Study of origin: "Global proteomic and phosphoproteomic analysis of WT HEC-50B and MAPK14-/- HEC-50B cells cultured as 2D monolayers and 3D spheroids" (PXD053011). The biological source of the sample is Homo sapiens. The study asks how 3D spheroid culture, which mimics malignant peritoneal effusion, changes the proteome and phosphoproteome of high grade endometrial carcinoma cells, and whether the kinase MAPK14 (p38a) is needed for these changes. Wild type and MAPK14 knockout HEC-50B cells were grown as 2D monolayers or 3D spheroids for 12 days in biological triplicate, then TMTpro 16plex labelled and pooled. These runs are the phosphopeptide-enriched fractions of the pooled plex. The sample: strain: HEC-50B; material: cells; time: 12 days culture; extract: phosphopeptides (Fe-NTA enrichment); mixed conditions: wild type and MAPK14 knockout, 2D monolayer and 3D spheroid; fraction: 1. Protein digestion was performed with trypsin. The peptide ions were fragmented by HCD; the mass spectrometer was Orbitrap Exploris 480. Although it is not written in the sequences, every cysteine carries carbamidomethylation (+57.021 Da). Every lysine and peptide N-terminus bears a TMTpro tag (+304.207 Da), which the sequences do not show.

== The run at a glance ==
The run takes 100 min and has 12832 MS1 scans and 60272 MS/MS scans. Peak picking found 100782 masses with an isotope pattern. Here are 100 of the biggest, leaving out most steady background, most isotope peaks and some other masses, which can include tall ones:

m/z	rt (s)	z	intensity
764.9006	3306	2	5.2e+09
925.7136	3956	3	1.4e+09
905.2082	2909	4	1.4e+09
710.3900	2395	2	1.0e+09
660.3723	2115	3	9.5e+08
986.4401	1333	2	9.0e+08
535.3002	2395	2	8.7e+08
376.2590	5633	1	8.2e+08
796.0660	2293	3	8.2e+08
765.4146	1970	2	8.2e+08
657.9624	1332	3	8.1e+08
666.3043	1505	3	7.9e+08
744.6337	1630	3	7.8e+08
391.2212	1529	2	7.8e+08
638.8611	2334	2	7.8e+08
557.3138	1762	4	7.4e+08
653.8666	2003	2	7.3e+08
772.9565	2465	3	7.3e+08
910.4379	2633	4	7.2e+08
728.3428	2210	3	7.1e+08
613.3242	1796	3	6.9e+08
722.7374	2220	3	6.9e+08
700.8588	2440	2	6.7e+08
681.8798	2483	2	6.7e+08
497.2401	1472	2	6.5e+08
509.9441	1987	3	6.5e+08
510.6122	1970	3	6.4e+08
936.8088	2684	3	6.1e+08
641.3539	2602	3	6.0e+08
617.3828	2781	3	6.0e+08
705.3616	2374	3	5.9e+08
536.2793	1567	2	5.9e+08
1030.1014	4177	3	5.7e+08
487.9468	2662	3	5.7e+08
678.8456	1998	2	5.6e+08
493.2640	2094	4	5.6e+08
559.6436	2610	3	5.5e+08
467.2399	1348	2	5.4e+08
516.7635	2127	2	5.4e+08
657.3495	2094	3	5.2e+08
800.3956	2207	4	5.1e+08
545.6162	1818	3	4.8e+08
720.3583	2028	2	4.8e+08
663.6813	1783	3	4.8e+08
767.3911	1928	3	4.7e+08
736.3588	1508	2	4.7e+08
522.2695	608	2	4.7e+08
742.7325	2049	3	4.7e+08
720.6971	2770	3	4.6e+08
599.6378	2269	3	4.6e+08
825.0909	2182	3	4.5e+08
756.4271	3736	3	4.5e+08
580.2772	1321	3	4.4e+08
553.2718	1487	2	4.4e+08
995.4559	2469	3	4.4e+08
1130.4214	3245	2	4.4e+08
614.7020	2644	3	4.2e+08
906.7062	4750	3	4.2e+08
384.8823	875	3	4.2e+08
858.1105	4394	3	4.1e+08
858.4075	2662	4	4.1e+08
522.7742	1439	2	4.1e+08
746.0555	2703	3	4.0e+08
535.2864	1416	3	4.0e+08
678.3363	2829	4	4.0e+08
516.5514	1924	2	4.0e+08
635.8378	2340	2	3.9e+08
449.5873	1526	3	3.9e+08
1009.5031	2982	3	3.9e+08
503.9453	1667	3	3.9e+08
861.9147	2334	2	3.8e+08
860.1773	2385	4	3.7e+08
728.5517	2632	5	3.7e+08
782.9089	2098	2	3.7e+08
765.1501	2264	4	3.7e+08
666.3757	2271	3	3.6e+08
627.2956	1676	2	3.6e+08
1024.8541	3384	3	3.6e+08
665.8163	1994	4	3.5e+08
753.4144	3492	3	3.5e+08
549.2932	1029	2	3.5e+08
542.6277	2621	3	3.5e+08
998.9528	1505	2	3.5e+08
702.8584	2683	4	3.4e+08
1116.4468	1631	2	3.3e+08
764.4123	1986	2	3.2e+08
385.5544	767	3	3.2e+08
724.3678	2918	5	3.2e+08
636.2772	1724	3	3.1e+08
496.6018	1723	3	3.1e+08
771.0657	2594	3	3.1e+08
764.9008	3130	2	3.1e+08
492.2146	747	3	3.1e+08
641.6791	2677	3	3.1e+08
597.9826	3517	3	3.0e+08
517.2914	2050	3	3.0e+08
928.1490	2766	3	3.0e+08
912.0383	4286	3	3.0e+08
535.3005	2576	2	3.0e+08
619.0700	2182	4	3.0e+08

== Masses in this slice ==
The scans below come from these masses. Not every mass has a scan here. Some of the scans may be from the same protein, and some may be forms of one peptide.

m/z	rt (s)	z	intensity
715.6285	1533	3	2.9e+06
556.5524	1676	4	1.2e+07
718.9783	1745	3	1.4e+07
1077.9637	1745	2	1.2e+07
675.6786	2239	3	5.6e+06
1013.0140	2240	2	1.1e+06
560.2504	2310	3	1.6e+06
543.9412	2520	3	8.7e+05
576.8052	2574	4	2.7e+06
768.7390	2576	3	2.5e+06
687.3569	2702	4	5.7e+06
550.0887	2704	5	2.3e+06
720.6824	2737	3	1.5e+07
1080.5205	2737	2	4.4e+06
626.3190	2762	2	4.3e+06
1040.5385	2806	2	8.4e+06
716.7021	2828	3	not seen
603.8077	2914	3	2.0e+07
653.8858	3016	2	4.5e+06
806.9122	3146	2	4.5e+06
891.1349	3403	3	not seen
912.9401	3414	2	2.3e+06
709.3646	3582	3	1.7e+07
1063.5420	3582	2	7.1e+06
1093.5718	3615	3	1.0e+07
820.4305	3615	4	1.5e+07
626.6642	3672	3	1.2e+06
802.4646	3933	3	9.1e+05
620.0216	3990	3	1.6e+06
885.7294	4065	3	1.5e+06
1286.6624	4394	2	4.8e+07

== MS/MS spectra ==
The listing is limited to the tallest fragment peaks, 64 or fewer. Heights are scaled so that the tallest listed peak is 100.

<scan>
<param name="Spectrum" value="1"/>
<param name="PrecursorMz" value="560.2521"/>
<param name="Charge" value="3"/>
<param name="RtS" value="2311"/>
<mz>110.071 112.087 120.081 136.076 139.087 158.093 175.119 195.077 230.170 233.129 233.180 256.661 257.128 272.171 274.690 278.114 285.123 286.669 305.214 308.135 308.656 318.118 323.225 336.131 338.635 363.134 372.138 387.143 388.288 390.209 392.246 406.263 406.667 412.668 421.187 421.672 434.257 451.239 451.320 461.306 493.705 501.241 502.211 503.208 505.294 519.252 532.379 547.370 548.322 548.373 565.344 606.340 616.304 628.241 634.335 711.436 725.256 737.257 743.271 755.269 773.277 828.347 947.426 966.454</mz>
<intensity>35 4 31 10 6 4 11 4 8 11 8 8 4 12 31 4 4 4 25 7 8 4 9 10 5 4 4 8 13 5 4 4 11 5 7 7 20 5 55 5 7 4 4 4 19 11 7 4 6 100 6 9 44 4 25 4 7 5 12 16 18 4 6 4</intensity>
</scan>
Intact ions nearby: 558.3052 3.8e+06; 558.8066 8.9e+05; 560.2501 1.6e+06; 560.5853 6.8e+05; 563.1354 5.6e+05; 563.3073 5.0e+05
Peak assignments: 175.119 y1, 390.209 y3, 519.252 y4, 616.304 y5, 308.656 y5^2, 434.257 b1, 505.294 b2, 634.335 b3, 158.093 y1-NH3, 501.241 y4-H2O, 947.426 y8-H3PO4, 406.263 a1, 606.340 a3, 112.087 R-NH3 immonium, 120.081 F immonium, 305.214 cleaved tag
Best hit: EAEFS[Phospho]DPENTR, probability 90%
Source protein: RNA-binding protein 20 (RBM20, Q5T481)

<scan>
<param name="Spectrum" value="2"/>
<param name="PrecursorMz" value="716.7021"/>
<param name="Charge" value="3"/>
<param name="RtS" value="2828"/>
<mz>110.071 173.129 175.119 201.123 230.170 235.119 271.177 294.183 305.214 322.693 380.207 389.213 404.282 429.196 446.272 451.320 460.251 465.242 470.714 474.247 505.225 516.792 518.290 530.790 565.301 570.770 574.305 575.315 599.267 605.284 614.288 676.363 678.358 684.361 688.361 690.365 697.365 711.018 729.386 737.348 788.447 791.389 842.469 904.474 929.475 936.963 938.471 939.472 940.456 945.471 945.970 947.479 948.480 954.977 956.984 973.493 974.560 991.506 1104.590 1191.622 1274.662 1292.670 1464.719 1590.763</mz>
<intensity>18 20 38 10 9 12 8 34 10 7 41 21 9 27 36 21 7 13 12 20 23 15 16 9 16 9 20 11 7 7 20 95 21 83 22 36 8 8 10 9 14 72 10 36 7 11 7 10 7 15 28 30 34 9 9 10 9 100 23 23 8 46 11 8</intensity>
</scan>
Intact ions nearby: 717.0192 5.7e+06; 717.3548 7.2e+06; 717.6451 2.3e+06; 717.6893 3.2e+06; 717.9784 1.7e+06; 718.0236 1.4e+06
Peak assignments: 451.320 y1, 788.447 y4, 974.560 y6, 940.456 b6, 1191.622 y8-NH3, 518.290 b3-H3PO4, 729.386 b5-H3PO4, 842.469 b6-H3PO4, 711.018 p-NH3^3, 110.071 H immonium, 305.214 cleaved tag
Best hit: SGS[Phospho]PNLPHSVSSYK, probability 85%
Source protein: RNA-binding protein 20 (RBM20, Q5T481)

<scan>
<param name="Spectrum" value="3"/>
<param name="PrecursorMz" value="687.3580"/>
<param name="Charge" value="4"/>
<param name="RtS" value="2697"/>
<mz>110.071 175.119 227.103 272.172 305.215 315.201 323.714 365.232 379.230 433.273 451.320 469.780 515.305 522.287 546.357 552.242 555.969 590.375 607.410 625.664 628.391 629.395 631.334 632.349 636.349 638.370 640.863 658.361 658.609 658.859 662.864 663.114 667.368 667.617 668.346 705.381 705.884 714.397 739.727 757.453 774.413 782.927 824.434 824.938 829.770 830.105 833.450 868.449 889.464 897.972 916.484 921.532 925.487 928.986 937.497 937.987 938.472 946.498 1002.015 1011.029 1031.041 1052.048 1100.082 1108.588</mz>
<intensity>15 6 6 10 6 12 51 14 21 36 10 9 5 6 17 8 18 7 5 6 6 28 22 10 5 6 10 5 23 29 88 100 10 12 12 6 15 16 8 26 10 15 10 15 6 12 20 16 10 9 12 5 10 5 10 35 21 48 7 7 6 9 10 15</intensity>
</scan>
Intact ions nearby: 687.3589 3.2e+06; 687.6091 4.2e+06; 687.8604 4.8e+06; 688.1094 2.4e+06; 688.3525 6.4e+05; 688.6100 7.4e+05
Peak assignments: 175.119 y1, 272.172 y2, 515.305 y4, 628.391 y5, 469.780 y9^2, 640.863 y12^2, 714.397 y13^2, 782.927 y14^2, 522.287 y14^3, 833.450 y15^2, 555.969 y15^3, 897.972 y16^2, 946.498 y17^2, 631.334 y17^3, 433.273 b1, 546.357 b2, 921.532 y9-NH3, 632.349 y12-NH3^2, 705.884 y13-NH3^2, 774.413 y14-NH3^2, 824.938 y15-NH3^2, 889.464 y16-NH3^2, 937.497 y17-H2O^2, 937.987 y17-NH3^2, 1002.015 y18-NH3^2, 1052.048 y19-H3PO4^2, 1108.588 y20-H3PO4^2, 629.395 b3-H3PO4, 757.453 b4-H3PO4, 1011.029 b16-H3PO4^2, 662.864 p-H3PO4^4, 227.103 internal PE, 110.071 H immonium, 305.215 cleaved tag, 663.114 p-H3PO4^4 isotope
Best hit: QLT[Phospho]QPETHFGREPAAAISRPR, probability 99%
Source protein: Drebrin-like protein (DBNL, Q9UJU6)

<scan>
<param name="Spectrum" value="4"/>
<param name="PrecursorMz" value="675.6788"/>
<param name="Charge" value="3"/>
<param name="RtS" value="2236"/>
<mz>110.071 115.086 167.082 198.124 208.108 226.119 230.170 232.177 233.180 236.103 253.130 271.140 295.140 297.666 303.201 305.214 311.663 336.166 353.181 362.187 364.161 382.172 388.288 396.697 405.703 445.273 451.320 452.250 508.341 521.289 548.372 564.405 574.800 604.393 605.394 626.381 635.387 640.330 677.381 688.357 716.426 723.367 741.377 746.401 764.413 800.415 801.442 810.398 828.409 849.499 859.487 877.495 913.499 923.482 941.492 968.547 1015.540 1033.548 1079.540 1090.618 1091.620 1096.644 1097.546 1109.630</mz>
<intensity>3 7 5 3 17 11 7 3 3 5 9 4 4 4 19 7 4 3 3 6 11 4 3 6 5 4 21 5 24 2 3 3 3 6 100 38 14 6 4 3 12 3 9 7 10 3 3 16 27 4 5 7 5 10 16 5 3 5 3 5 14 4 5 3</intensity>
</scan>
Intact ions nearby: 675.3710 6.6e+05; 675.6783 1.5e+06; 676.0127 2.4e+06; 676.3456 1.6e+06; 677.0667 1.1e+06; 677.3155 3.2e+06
Peak assignments: 451.320 y1, 508.341 y2, 605.394 y3, 303.201 y3^2, 452.250 b1, 640.330 b3, 741.377 b4, 828.409 b5, 941.492 b6, 716.426 y4-NH3, 677.381 b4-CH4SO, 723.367 b4-H2O, 764.413 b5-CH4SO, 810.398 b5-H2O, 877.495 b6-CH4SO, 923.482 b6-H2O, 1097.546 b8-H3PO4, 800.415 a5, 913.499 a6, 198.124 internal PQ-CO, 226.119 internal PQ, 305.214 cleaved tag
Best hit: M[Oxidation]STTSISS[Phospho]PQPGK, probability 85%; or M[Oxidation]STTSIS[Phospho]SPQPGK, probability 15%
Too few site-determining ions to place the modification firmly.
Source protein: Drebrin-like protein (DBNL, Q9UJU6)

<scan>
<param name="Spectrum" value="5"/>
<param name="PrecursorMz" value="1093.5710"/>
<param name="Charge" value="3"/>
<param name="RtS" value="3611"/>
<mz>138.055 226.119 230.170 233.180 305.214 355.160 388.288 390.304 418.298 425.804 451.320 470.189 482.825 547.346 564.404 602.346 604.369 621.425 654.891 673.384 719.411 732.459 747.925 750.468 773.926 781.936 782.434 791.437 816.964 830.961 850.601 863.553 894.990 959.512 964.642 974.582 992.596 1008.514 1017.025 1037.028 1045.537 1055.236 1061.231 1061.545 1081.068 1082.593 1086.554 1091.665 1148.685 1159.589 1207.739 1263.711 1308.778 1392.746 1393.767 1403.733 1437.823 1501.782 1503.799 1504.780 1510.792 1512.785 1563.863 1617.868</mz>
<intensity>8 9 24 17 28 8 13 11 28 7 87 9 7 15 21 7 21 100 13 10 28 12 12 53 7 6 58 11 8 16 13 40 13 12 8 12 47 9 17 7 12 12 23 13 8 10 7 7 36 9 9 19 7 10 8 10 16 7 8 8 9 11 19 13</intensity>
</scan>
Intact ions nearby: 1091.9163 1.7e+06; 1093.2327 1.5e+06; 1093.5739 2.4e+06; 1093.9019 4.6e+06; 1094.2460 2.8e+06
Peak assignments: 451.320 y1, 564.404 y2, 621.425 y3, 750.468 y4, 863.553 y5, 992.596 y6, 1091.665 y7, 1148.685 y8, 1263.711 y9, 1392.746 y10, 1617.868 y12, 418.298 b1, 850.601 b2, 425.804 b2^2, 964.642 b3, 482.825 b3^2, 547.346 b4^2, 1207.739 b5, 604.369 b5^2, 1308.778 b6, 654.891 b6^2, 1437.823 b7, 719.411 b7^2, 747.925 b8^2, 732.459 y4-H2O, 974.582 y6-H2O, 1503.799 y11-NH3, 1563.863 b9-H3PO4, 782.434 b9-H3PO4^2, 830.961 b10-H3PO4^2, 894.990 b11-H3PO4^2, 959.512 b12-H3PO4^2, 1017.025 b13-H3PO4^2, 1045.537 b14-H3PO4^2, 1159.589 b16-H3PO4^2, 390.304 a1, 226.119 internal PQ, 355.160 internal PQE, 470.189 internal PQED, 305.214 cleaved tag
Best hit: IKNENTEGS[Phospho]PQEDGVELEGLK, probability 99%
Source protein: DNA topoisomerase 2-alpha (TOP2A, P11388)

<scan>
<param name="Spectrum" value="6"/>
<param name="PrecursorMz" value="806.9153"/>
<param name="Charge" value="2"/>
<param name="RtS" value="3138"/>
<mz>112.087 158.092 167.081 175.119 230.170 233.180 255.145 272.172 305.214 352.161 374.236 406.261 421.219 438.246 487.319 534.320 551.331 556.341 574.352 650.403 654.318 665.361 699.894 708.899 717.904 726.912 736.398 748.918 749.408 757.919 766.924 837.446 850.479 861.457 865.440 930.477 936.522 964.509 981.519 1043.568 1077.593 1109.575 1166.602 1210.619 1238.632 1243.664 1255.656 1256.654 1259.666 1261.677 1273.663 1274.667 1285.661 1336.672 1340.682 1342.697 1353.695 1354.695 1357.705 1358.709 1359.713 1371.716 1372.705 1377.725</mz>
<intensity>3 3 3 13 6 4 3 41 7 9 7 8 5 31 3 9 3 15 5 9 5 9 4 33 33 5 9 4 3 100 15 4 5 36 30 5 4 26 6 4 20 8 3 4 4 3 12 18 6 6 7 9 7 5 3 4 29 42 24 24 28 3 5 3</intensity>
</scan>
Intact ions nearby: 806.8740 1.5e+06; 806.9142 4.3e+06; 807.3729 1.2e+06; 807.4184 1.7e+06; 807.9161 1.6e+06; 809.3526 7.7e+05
Peak assignments: 175.119 y1, 272.172 y2, 406.261 b1, 534.320 b2, 665.361 b3, 736.398 b4, 865.440 b5, 964.509 b6, 1077.593 b7, 158.092 y1-NH3, 255.145 y2-NH3, 438.246 y4-H3PO4, 551.331 y5-H3PO4, 650.403 y6-H3PO4, 850.479 y8-H3PO4, 981.519 y9-H3PO4, 1109.575 y10-H3PO4, 1243.664 b9-H3PO4, 837.446 a5, 757.919 p-H3PO4^2, 112.087 R-NH3 immonium, 305.214 cleaved tag
Best hit: TQMAEVLPS[Phospho]PR, probability 90%
Source protein: DNA topoisomerase 2-alpha (TOP2A, P11388)

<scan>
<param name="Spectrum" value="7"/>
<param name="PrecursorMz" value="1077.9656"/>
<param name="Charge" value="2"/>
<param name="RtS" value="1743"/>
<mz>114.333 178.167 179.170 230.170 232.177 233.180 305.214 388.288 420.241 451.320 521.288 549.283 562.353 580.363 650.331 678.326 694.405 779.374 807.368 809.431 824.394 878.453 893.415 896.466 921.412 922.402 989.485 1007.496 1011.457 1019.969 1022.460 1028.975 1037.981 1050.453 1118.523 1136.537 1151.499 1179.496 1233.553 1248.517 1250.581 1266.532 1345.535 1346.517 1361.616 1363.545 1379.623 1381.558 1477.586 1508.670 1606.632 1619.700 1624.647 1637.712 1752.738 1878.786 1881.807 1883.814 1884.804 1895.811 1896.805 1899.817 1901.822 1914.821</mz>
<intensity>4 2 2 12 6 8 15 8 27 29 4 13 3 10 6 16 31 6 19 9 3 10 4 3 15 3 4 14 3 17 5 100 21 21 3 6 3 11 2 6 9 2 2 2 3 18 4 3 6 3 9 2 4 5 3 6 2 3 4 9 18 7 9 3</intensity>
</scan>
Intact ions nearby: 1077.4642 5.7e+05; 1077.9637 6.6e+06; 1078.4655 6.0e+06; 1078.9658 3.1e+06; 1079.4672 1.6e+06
Peak assignments: 451.320 y1, 580.363 y2, 694.405 y3, 809.431 y4, 1606.632 y10, 420.241 b1, 549.283 b2, 678.326 b3, 807.368 b4, 921.412 b5, 1050.453 b6, 1179.496 b7, 562.353 y2-H2O, 878.453 y5-H3PO4, 1007.496 y6-H3PO4, 1136.537 y7-H3PO4, 1250.581 y8-H3PO4, 1379.623 y9-H3PO4, 1508.670 y10-H3PO4, 1637.712 y11-H3PO4, 1248.517 b8-H3PO4, 1363.545 b9-H3PO4, 521.288 a2, 650.331 a3, 779.374 a4, 893.415 a5, 1022.460 a6, 1151.499 a7, 1028.975 p-H3PO4^2, 305.214 cleaved tag
Best hit: DEEENEES[Phospho]DNEK, probability 99%
Source protein: DNA topoisomerase 2-alpha (TOP2A, P11388)

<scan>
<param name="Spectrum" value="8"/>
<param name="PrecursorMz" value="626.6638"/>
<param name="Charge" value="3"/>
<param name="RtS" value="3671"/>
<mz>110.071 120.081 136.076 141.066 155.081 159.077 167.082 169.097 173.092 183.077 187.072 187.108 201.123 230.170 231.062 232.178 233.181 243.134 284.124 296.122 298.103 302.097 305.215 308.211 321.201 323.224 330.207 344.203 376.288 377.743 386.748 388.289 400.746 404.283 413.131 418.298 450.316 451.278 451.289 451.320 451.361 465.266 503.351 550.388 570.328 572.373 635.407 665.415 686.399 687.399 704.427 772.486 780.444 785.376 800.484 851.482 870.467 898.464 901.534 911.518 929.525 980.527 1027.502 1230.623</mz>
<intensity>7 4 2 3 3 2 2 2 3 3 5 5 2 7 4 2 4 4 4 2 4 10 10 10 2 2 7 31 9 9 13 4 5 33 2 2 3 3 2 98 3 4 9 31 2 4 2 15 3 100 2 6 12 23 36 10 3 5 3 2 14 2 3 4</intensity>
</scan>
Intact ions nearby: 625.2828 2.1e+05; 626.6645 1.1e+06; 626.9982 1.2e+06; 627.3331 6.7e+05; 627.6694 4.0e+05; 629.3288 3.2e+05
Peak assignments: 451.320 y1, 550.388 y2, 665.415 y3, 780.444 y4, 851.482 y5, 980.527 y6, 404.283 b1, 503.351 b2, 785.376 b4, 898.464 b5, 1027.502 b6, 572.373 b3-H3PO4, 687.399 b4-H3PO4, 800.484 b5-H3PO4, 929.525 b6-H3PO4, 1230.623 b9-H3PO4, 376.288 a1, 870.467 a5, 159.077 internal AD-CO, 187.072 internal AD, 231.062 internal DD, 243.134 internal LE, 302.097 internal ADD, 305.215 cleaved tag
Best hit: VVS[Phospho]DLEADDVK, probability 99%
Source protein: DNA topoisomerase 2-alpha (TOP2A, P11388)

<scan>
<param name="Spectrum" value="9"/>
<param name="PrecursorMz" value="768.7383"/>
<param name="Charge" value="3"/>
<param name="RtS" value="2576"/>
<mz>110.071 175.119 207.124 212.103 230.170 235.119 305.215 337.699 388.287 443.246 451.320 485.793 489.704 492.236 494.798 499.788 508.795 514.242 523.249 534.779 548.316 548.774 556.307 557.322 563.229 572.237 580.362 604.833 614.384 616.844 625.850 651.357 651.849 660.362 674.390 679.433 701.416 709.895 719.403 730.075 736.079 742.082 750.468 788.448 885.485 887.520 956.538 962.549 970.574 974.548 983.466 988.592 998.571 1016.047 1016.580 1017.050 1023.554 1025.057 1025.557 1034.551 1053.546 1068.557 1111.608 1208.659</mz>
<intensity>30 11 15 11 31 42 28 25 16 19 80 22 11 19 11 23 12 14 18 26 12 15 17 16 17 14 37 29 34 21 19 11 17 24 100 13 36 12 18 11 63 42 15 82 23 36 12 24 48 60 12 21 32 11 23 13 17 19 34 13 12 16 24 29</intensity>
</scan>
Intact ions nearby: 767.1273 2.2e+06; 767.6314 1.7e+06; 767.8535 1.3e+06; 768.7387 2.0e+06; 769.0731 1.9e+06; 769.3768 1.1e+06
Compared with scan 2, the neutral mass is about 156.11 Da heavier. The peaks in common include scan 2's y1, y4 and y6.
Peak assignments: 451.320 y1, 614.384 y2, 701.416 y3, 788.448 y4, 887.520 y5, 974.548 y6, 1111.608 y7, 556.307 y7^2, 1208.659 y8, 604.833 y8^2, 983.466 b6, 492.236 b6^2, 548.774 b7^2, 956.538 y6-H2O, 674.390 b4-H3PO4, 337.699 b4-H3PO4^2, 885.485 b6-H3PO4, 443.246 b6-H3PO4^2, 998.571 b7-H3PO4, 499.788 b7-H3PO4^2, 548.316 b8-H3PO4^2, 616.844 b9-H3PO4^2, 660.362 b10-H3PO4^2, 709.895 b11-H3PO4^2, 736.079 p-H3PO4^3, 207.124 internal PH-CO, 212.103 internal PN, 235.119 internal PH, 110.071 H immonium, 305.215 cleaved tag
Best hit: RSGS[Phospho]PNLPHSVSSYK, probability 90%; or RS[Phospho]GSPNLPHSVSSYK, probability 10%
Too few site-determining ions to place the modification firmly.
Source protein: RNA-binding protein 20 (RBM20, Q5T481)

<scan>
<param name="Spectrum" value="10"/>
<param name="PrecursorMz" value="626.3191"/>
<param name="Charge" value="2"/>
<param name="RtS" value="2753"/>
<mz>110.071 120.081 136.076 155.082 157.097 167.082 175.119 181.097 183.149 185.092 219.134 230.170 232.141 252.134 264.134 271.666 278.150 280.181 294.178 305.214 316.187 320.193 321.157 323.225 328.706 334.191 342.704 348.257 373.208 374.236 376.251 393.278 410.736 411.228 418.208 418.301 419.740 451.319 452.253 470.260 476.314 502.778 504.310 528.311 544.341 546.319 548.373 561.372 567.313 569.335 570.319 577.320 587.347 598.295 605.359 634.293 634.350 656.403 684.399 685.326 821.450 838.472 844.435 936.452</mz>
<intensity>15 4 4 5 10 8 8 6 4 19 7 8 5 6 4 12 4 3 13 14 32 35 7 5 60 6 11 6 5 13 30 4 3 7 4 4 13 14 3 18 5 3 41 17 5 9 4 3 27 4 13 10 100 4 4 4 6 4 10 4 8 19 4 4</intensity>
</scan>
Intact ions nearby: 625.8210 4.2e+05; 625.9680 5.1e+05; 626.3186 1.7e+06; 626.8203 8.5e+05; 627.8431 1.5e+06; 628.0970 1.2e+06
Peak assignments: no assignments
Best hit: no reliable match

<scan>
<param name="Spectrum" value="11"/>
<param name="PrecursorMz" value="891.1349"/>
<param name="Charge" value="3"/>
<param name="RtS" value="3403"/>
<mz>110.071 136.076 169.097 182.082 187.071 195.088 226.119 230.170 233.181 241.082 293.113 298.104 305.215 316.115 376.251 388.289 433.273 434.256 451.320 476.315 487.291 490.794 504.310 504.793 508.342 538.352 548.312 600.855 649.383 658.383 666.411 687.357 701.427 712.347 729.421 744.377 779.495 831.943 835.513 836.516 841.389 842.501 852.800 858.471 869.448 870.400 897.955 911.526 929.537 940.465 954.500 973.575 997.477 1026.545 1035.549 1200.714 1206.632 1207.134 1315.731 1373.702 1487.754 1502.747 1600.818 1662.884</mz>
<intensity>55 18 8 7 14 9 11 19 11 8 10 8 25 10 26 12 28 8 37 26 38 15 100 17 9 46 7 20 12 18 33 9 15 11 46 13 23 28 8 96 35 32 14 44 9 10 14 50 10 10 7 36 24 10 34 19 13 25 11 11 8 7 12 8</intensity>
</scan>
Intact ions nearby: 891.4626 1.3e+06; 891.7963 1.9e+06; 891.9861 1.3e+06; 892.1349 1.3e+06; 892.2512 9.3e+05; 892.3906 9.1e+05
Peak assignments: 451.320 y1, 538.352 y2, 666.411 y3, 779.495 y4, 836.516 y5, 973.575 y6, 487.291 y6^2, 600.855 y9^2, 1315.731 y10, 1662.884 y13, 831.943 y13^2, 376.251 b1, 433.273 b2, 504.310 b3, 658.383 b5, 729.421 b6, 842.501 b7, 649.383 y3-NH3, 1035.549 y18-H3PO4^2, 911.526 b8-H3PO4, 1373.702 b12-H3PO4, 1487.754 b14-H3PO4, 1600.818 b15-H3PO4, 869.448 b16-H3PO4^2, 897.955 b17-H3PO4^2, 954.500 b18-H3PO4^2, 476.315 a3, 701.427 a6, 858.471 p-H3PO4^3, 169.097 internal AP, 195.088 internal HG, 226.119 internal GAP, 110.071 H immonium, 136.076 Y immonium, 305.215 cleaved tag
Best hit: AGAPGALS[Phospho]PSYDGGLHGLQSK, probability 90%
Source protein: Isoform E47 of Transcription factor E2-alpha (TCF3, P15923-2) (or a close relative)

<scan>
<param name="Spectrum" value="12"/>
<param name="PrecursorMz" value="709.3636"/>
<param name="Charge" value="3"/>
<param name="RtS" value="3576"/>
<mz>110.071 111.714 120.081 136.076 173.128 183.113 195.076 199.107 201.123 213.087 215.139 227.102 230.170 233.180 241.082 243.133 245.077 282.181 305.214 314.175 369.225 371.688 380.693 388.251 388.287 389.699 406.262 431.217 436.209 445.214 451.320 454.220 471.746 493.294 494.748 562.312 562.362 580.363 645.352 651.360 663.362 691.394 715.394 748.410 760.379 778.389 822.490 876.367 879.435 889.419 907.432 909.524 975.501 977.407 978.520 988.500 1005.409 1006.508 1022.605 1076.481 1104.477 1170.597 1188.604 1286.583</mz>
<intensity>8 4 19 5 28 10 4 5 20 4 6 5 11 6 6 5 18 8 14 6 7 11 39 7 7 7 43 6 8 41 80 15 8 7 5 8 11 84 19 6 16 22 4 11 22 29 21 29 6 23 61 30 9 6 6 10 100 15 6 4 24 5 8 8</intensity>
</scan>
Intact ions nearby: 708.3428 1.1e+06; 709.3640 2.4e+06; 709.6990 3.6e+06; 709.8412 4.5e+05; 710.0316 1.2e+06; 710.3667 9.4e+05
Peak assignments: 451.320 y1, 580.363 y2, 822.490 y4, 909.524 y5, 1022.605 y6, 406.262 b1, 493.294 b2, 876.367 b5, 1005.409 b6, 1104.477 b7, 691.394 y3-H2O, 562.312 b3-H3PO4, 663.362 b4-H3PO4, 778.389 b5-H3PO4, 907.432 b6-H3PO4, 1006.508 b7-H3PO4, 1286.583 b9-H2O, 1076.481 a7, 173.128 internal LS-CO, 183.113 internal LS-H2O, 201.123 internal LS, 215.139 internal LE-CO, 243.133 internal LE, 245.077 internal DE, 305.214 cleaved tag
Best hit: TSS[Phospho]TDEVLSLEEK, probability 85%; or TSST[Phospho]DEVLSLEEK, probability 10%
Too few site-determining ions to place the modification firmly.
Source protein: Isoform E47 of Transcription factor E2-alpha (TCF3, P15923-2)

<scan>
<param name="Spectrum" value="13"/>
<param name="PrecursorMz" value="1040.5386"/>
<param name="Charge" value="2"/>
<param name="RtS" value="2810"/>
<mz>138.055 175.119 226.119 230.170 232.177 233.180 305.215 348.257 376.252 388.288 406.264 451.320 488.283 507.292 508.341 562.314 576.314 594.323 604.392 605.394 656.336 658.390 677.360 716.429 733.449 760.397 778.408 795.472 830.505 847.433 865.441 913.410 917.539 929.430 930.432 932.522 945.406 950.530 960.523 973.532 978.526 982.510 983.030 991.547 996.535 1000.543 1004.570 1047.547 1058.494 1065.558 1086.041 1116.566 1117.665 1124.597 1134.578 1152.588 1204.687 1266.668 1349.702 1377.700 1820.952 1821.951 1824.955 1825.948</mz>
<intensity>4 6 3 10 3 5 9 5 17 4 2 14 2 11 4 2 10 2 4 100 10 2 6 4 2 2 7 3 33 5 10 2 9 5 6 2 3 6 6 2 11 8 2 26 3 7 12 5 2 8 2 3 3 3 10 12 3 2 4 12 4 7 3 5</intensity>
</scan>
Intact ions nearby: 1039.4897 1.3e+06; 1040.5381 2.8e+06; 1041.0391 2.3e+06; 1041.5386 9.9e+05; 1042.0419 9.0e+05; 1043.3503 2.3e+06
Relative to scan 4, the neutral mass is about 55.05 Da heavier. Recurring here: that scan's y1, y2 and y3. Shifted by that mass: that scan's b1 to 507.292 (b2 here).
Peak assignments: 451.320 y1, 508.341 y2, 605.394 y3, 733.449 y4, 830.505 y5, 917.539 y6, 1004.570 y7, 1204.687 y9, 376.252 b1, 507.292 b2, 594.323 b3, 716.429 y4-NH3, 576.314 b3-H2O, 677.360 b4-H3PO4, 778.408 b5-H3PO4, 865.441 b6-H3PO4, 945.406 b6-H2O, 978.526 b7-H3PO4, 1058.494 b7-H2O, 1065.558 b8-H3PO4, 1152.588 b9-H3PO4, 1377.700 b11-H3PO4, 348.257 a1, 991.547 p-H3PO4^2, 226.119 internal PQ, 305.215 cleaved tag
Best hit: AMST[Phospho]TSISSPQPGK, probability 60%; or AMS[Phospho]TTSISSPQPGK, probability 20%; or AMSTT[Phospho]SISSPQPGK, probability 15%
Too few site-determining ions to place the modification firmly.
Source protein: Drebrin-like protein (DBNL, Q9UJU6)

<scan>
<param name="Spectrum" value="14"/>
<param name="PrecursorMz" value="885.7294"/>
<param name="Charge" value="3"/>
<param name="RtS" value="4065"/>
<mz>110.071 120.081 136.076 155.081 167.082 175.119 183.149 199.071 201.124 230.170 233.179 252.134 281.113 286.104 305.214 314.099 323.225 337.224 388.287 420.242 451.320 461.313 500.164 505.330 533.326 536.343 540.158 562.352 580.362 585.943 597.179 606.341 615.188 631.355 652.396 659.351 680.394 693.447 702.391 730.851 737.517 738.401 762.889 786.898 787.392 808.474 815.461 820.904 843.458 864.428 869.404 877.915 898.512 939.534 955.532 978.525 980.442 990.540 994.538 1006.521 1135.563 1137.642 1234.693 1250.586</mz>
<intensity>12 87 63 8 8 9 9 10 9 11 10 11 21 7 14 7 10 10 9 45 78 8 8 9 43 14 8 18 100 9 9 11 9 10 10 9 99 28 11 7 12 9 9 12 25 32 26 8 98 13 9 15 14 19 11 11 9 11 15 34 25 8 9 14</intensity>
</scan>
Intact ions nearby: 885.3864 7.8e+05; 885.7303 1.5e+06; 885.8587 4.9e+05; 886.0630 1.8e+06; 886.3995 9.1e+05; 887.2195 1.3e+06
Peak assignments: 451.320 y1, 580.362 y2, 693.447 y3, 808.474 y4, 994.538 y6, 420.242 b1, 533.326 b2, 680.394 b3, 843.458 b4, 1006.521 b5, 1135.563 b6, 1250.586 b7, 562.352 y2-H2O, 505.330 a2, 652.396 a3, 815.461 a4, 978.525 a5, 120.081 F immonium, 136.076 Y immonium, 305.214 cleaved tag
Best hit: DIFYYEDDS[Phospho]EGEDIEK, probability 90%
Source protein: Transcription termination factor 1 (TTF1, Q15361)

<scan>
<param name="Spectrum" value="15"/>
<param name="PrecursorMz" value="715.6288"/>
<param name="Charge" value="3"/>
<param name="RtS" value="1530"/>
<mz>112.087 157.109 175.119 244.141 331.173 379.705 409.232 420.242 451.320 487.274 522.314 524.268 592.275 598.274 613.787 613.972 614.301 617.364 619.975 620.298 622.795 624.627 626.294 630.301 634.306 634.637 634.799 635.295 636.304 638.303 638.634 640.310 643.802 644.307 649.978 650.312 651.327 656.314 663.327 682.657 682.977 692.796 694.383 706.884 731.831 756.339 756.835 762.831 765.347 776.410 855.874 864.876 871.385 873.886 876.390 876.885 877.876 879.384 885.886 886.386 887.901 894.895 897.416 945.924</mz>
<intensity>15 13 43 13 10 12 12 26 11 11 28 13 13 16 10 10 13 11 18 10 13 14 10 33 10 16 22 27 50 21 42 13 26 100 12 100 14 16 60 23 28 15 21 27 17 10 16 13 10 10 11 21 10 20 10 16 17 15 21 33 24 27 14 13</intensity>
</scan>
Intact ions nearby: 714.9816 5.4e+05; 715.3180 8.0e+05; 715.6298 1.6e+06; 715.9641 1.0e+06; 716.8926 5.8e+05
Peak assignments: 175.119 y1, 420.242 b1, 663.327 b3, 776.410 b4, 157.109 y1-H2O, 244.141 y2-H3PO4, 331.173 y3-H3PO4, 487.274 y4-H3PO4, 379.705 y6-H3PO4^2, 692.796 y11-H3PO4^2, 731.831 b10-H3PO4^2, 682.977 p-H3PO4^3, 112.087 R-NH3 immonium
Best hit: DQDLAS[Phospho]CDRDRSS[Phospho]R, probability 65%; or DQDLAS[Phospho]CDRDRS[Phospho]SR, probability 30%
Too few site-determining ions to place the modification firmly.
Source protein: Putative RNA-binding protein Luc7-like 2 (LUC7L2, Q9Y383)

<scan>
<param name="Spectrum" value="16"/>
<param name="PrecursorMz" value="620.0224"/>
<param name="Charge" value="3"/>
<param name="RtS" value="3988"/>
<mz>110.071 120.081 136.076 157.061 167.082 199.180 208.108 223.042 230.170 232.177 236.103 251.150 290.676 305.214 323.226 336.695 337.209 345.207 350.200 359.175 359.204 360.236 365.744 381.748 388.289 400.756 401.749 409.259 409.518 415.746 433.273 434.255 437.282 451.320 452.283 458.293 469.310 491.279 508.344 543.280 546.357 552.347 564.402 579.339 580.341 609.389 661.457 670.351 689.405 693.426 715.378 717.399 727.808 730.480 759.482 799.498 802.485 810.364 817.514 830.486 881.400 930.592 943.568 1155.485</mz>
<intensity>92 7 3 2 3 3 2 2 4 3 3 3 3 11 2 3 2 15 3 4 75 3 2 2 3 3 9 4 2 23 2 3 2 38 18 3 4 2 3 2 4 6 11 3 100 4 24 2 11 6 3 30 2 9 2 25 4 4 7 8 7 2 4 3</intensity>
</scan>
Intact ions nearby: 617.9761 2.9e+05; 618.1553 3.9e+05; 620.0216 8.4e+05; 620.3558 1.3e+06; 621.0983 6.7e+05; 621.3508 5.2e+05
Peak assignments: 451.320 y1, 564.402 y2, 661.457 y3, 452.283 b1, 580.341 b2, 717.399 b3, 359.204 b3^2, 830.486 b4, 415.746 b4^2, 943.568 b5, 730.480 y4-H3PO4, 365.744 y4-H3PO4^2, 817.514 y5-H3PO4, 409.259 y5-H3PO4^2, 930.592 y6-H3PO4, 350.200 b3-H2O^2, 552.347 a2, 689.405 a3, 802.485 a4, 251.150 internal HL, 110.071 H immonium, 120.081 F immonium, 305.214 cleaved tag
Best hit: FQHLISS[Phospho]PLK, probability 98%
Source protein: Transcription termination factor 1 (TTF1, Q15361)

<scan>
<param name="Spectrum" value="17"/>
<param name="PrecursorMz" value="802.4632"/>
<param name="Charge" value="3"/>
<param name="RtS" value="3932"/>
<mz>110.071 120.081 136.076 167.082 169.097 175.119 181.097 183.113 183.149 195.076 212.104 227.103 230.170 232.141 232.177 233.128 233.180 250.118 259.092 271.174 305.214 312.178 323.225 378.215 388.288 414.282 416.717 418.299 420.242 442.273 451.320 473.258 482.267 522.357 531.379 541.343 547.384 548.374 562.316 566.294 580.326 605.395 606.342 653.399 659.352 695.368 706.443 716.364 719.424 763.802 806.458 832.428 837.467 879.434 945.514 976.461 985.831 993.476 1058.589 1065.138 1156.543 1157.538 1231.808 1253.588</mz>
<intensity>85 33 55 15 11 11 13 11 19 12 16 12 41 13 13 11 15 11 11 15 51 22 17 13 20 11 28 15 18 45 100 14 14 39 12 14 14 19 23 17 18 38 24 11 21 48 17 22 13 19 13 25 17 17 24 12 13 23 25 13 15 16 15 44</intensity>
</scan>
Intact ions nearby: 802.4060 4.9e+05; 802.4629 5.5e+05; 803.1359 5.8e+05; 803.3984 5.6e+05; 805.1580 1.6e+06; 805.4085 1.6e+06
Peak assignments: 451.320 y1, 547.384 y4^2, 420.242 b1, 695.368 b3, 832.428 b4, 416.717 b4^2, 945.514 b5, 473.258 b5^2, 1058.589 b6, 110.071 H immonium, 120.081 F immonium, 305.214 cleaved tag
Best hit: DFQHLISS[Phospho]PLKK, probability 60%; or DFQHLIS[Phospho]SPLKK, probability 40%
Too few site-determining ions to place the modification firmly.
Source protein: Transcription termination factor 1 (TTF1, Q15361)

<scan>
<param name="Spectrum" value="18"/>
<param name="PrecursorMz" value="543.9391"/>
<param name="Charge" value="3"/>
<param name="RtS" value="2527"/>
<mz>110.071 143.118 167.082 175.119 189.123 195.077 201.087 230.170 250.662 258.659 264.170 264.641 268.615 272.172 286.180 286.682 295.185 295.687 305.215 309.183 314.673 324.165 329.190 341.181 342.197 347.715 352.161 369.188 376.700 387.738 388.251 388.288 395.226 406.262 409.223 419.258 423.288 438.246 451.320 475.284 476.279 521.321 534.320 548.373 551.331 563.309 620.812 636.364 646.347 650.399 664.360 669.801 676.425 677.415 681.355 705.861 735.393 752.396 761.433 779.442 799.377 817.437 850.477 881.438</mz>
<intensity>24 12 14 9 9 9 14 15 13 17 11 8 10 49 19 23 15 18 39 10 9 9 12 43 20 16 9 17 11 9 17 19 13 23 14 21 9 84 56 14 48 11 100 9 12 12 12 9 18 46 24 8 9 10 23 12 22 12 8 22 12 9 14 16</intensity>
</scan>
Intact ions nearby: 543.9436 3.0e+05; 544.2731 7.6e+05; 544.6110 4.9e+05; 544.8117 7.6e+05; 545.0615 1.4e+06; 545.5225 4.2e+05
Peak assignments: 175.119 y1, 272.172 y2, 268.615 y4^2, 406.262 b1, 534.320 b2, 681.355 b3, 752.396 b4, 881.438 b5, 438.246 y4-H3PO4, 551.331 y5-H3PO4, 650.399 y6-H3PO4, 779.442 y7-H3PO4, 850.477 y8-H3PO4, 817.437 b5-CH4SO, 305.215 cleaved tag
Best hit: TQM[Oxidation]AEVLPS[Phospho]PR via the M+1 peak, probability 99%
Source protein: DNA topoisomerase 2-alpha (TOP2A, P11388)

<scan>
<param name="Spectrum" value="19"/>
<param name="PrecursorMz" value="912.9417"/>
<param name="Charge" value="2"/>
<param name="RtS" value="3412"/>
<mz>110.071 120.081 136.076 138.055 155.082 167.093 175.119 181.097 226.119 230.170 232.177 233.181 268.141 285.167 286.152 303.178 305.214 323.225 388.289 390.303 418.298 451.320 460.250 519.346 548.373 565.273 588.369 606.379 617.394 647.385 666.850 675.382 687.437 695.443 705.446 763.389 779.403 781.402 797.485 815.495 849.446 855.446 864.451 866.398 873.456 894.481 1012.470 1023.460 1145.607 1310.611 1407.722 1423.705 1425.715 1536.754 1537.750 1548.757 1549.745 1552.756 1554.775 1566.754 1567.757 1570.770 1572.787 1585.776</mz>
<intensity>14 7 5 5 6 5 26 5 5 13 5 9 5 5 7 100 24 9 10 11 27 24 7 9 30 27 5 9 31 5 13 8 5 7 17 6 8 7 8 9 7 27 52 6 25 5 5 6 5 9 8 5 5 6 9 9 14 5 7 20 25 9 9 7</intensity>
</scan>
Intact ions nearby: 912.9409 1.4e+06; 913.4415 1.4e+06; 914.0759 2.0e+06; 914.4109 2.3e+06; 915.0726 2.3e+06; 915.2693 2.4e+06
Peak assignments: 175.119 y1, 303.178 y2, 565.273 y4, 866.398 y7, 418.298 b1, 519.346 b2, 606.379 b3, 705.446 b4, 285.167 y2-H2O, 286.152 y2-NH3, 588.369 b3-H2O, 687.437 b4-H2O, 390.303 a1, 120.081 F immonium, 305.214 cleaved tag
Best hit: LTSVSS[Phospho]SVDFDQR, probability 65%; or LTSVS[Phospho]SSVDFDQR, probability 30%
Too few site-determining ions to place the modification firmly.
Source protein: Mechanosensitive cation channel TMEM63B (TMEM63B, Q5T3F8)

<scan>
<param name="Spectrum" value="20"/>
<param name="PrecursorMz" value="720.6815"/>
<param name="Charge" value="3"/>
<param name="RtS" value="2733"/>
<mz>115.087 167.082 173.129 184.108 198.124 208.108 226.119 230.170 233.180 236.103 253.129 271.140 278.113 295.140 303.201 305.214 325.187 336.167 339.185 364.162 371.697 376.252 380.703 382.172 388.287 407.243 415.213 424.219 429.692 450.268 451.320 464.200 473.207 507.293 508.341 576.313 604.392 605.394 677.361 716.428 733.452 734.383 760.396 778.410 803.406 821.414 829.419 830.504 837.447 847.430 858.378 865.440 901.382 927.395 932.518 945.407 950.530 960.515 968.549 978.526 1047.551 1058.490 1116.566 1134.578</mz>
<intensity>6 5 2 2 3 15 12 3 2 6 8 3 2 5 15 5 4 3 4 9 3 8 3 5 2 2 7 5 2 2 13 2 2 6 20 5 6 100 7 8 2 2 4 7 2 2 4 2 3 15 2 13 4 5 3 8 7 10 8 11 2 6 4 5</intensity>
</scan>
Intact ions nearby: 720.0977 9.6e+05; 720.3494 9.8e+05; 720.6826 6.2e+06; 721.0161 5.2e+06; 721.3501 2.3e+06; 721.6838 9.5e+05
Against scan 4, the neutral mass is about 135.01 Da heavier. Shared peaks include that scan's y1, y2, y3 and y3^2.
Peak assignments: 451.320 y1, 508.341 y2, 605.394 y3, 303.201 y3^2, 733.452 y4, 830.504 y5, 376.252 b1, 507.293 b2, 716.428 y4-NH3, 407.243 y5-NH3^2, 450.268 y6-H3PO4^2, 576.313 b3-H3PO4, 677.361 b4-H3PO4, 778.410 b5-H3PO4, 858.378 b5-H2O, 865.440 b6-H3PO4, 945.407 b6-H2O, 978.526 b7-H3PO4, 1058.490 b7-H2O, 198.124 internal PQ-CO, 226.119 internal PQ, 305.214 cleaved tag
Best hit: AMS[Phospho]TTSISS[Phospho]PQPGK, probability 85%; or AMST[Phospho]TSISS[Phospho]PQPGK, probability 5%
Too few site-determining ions to place the modification firmly.
Source protein: Drebrin-like protein (DBNL, Q9UJU6)

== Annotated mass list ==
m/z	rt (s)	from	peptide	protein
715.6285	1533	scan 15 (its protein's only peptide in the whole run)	DQDLAS[Phospho]CDRDRSS[Phospho]R (site uncertain)	LUC7L2 (rests on one peptide)
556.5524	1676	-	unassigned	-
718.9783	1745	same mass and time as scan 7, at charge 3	DEEENEES[Phospho]DNEK	TOP2A
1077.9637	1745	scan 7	DEEENEES[Phospho]DNEK	TOP2A
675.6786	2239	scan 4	M[Oxidation]STTSISS[Phospho]PQPGK (site uncertain)	DBNL
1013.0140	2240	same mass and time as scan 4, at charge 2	M[Oxidation]STTSISS[Phospho]PQPGK (site uncertain)	DBNL
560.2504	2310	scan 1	EAEFS[Phospho]DPENTR	RBM20
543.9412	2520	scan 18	TQM[Oxidation]AEVLPS[Phospho]PR via the M+1 peak	TOP2A
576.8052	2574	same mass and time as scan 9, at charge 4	RSGS[Phospho]PNLPHSVSSYK (site uncertain)	RBM20
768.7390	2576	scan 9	RSGS[Phospho]PNLPHSVSSYK (site uncertain)	RBM20
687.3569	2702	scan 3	QLT[Phospho]QPETHFGREPAAAISRPR	DBNL
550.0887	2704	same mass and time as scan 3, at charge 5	QLT[Phospho]QPETHFGREPAAAISRPR	DBNL
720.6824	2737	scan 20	AMS[Phospho]TTSISS[Phospho]PQPGK (site uncertain)	DBNL
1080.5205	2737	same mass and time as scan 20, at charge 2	AMS[Phospho]TTSISS[Phospho]PQPGK (site uncertain)	DBNL
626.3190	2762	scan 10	unassigned	-
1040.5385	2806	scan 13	AMST[Phospho]TSISSPQPGK (site uncertain)	DBNL
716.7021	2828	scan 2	SGS[Phospho]PNLPHSVSSYK	RBM20
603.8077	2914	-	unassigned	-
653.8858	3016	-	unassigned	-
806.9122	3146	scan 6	TQMAEVLPS[Phospho]PR	TOP2A
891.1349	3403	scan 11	AGAPGALS[Phospho]PSYDGGLHGLQSK	TCF3 (or a close relative)
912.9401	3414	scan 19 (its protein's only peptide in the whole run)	LTSVSS[Phospho]SVDFDQR (site uncertain)	TMEM63B (rests on one peptide)
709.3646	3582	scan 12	TSS[Phospho]TDEVLSLEEK (site uncertain)	TCF3
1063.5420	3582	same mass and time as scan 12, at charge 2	TSS[Phospho]TDEVLSLEEK (site uncertain)	TCF3
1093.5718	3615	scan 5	IKNENTEGS[Phospho]PQEDGVELEGLK	TOP2A
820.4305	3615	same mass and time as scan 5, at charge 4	IKNENTEGS[Phospho]PQEDGVELEGLK	TOP2A
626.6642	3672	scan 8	VVS[Phospho]DLEADDVK	TOP2A
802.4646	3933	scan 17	DFQHLISS[Phospho]PLKK (site uncertain)	TTF1
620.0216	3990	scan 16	FQHLISS[Phospho]PLK	TTF1
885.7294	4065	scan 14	DIFYYEDDS[Phospho]EGEDIEK	TTF1
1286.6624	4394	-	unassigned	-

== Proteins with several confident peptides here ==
- Scans 1, 2 and 9: 3 peptides of RNA-binding protein 20 (RBM20, Q5T481). These scans cover residues 739-753 and 872-882 of its 1227 residues.
- Scans 3, 4, 13 and 20: 3 peptides of Drebrin-like protein (DBNL, Q9UJU6). These scans cover residues 267-280 and 289-309 of its 430 residues.
- Scans 5, 6, 7, 8 and 18: 4 peptides of DNA topoisomerase 2-alpha (TOP2A, P11388). These scans cover residues 1099-1110, 1205-1215, 1239-1259 and 1375-1385 of its 1531 residues.
- Scans 11 and 12: 2 peptides of Isoform E47 of Transcription factor E2-alpha (TCF3, P15923-2). These scans cover residues 372-392 and 528-540 of its 651 residues. 1 of the peptides could also come from a close relative.
- Scans 14, 16 and 17: 3 peptides of Transcription termination factor 1 (TTF1, Q15361). These scans cover residues 58-69 and 864-879 of its 905 residues.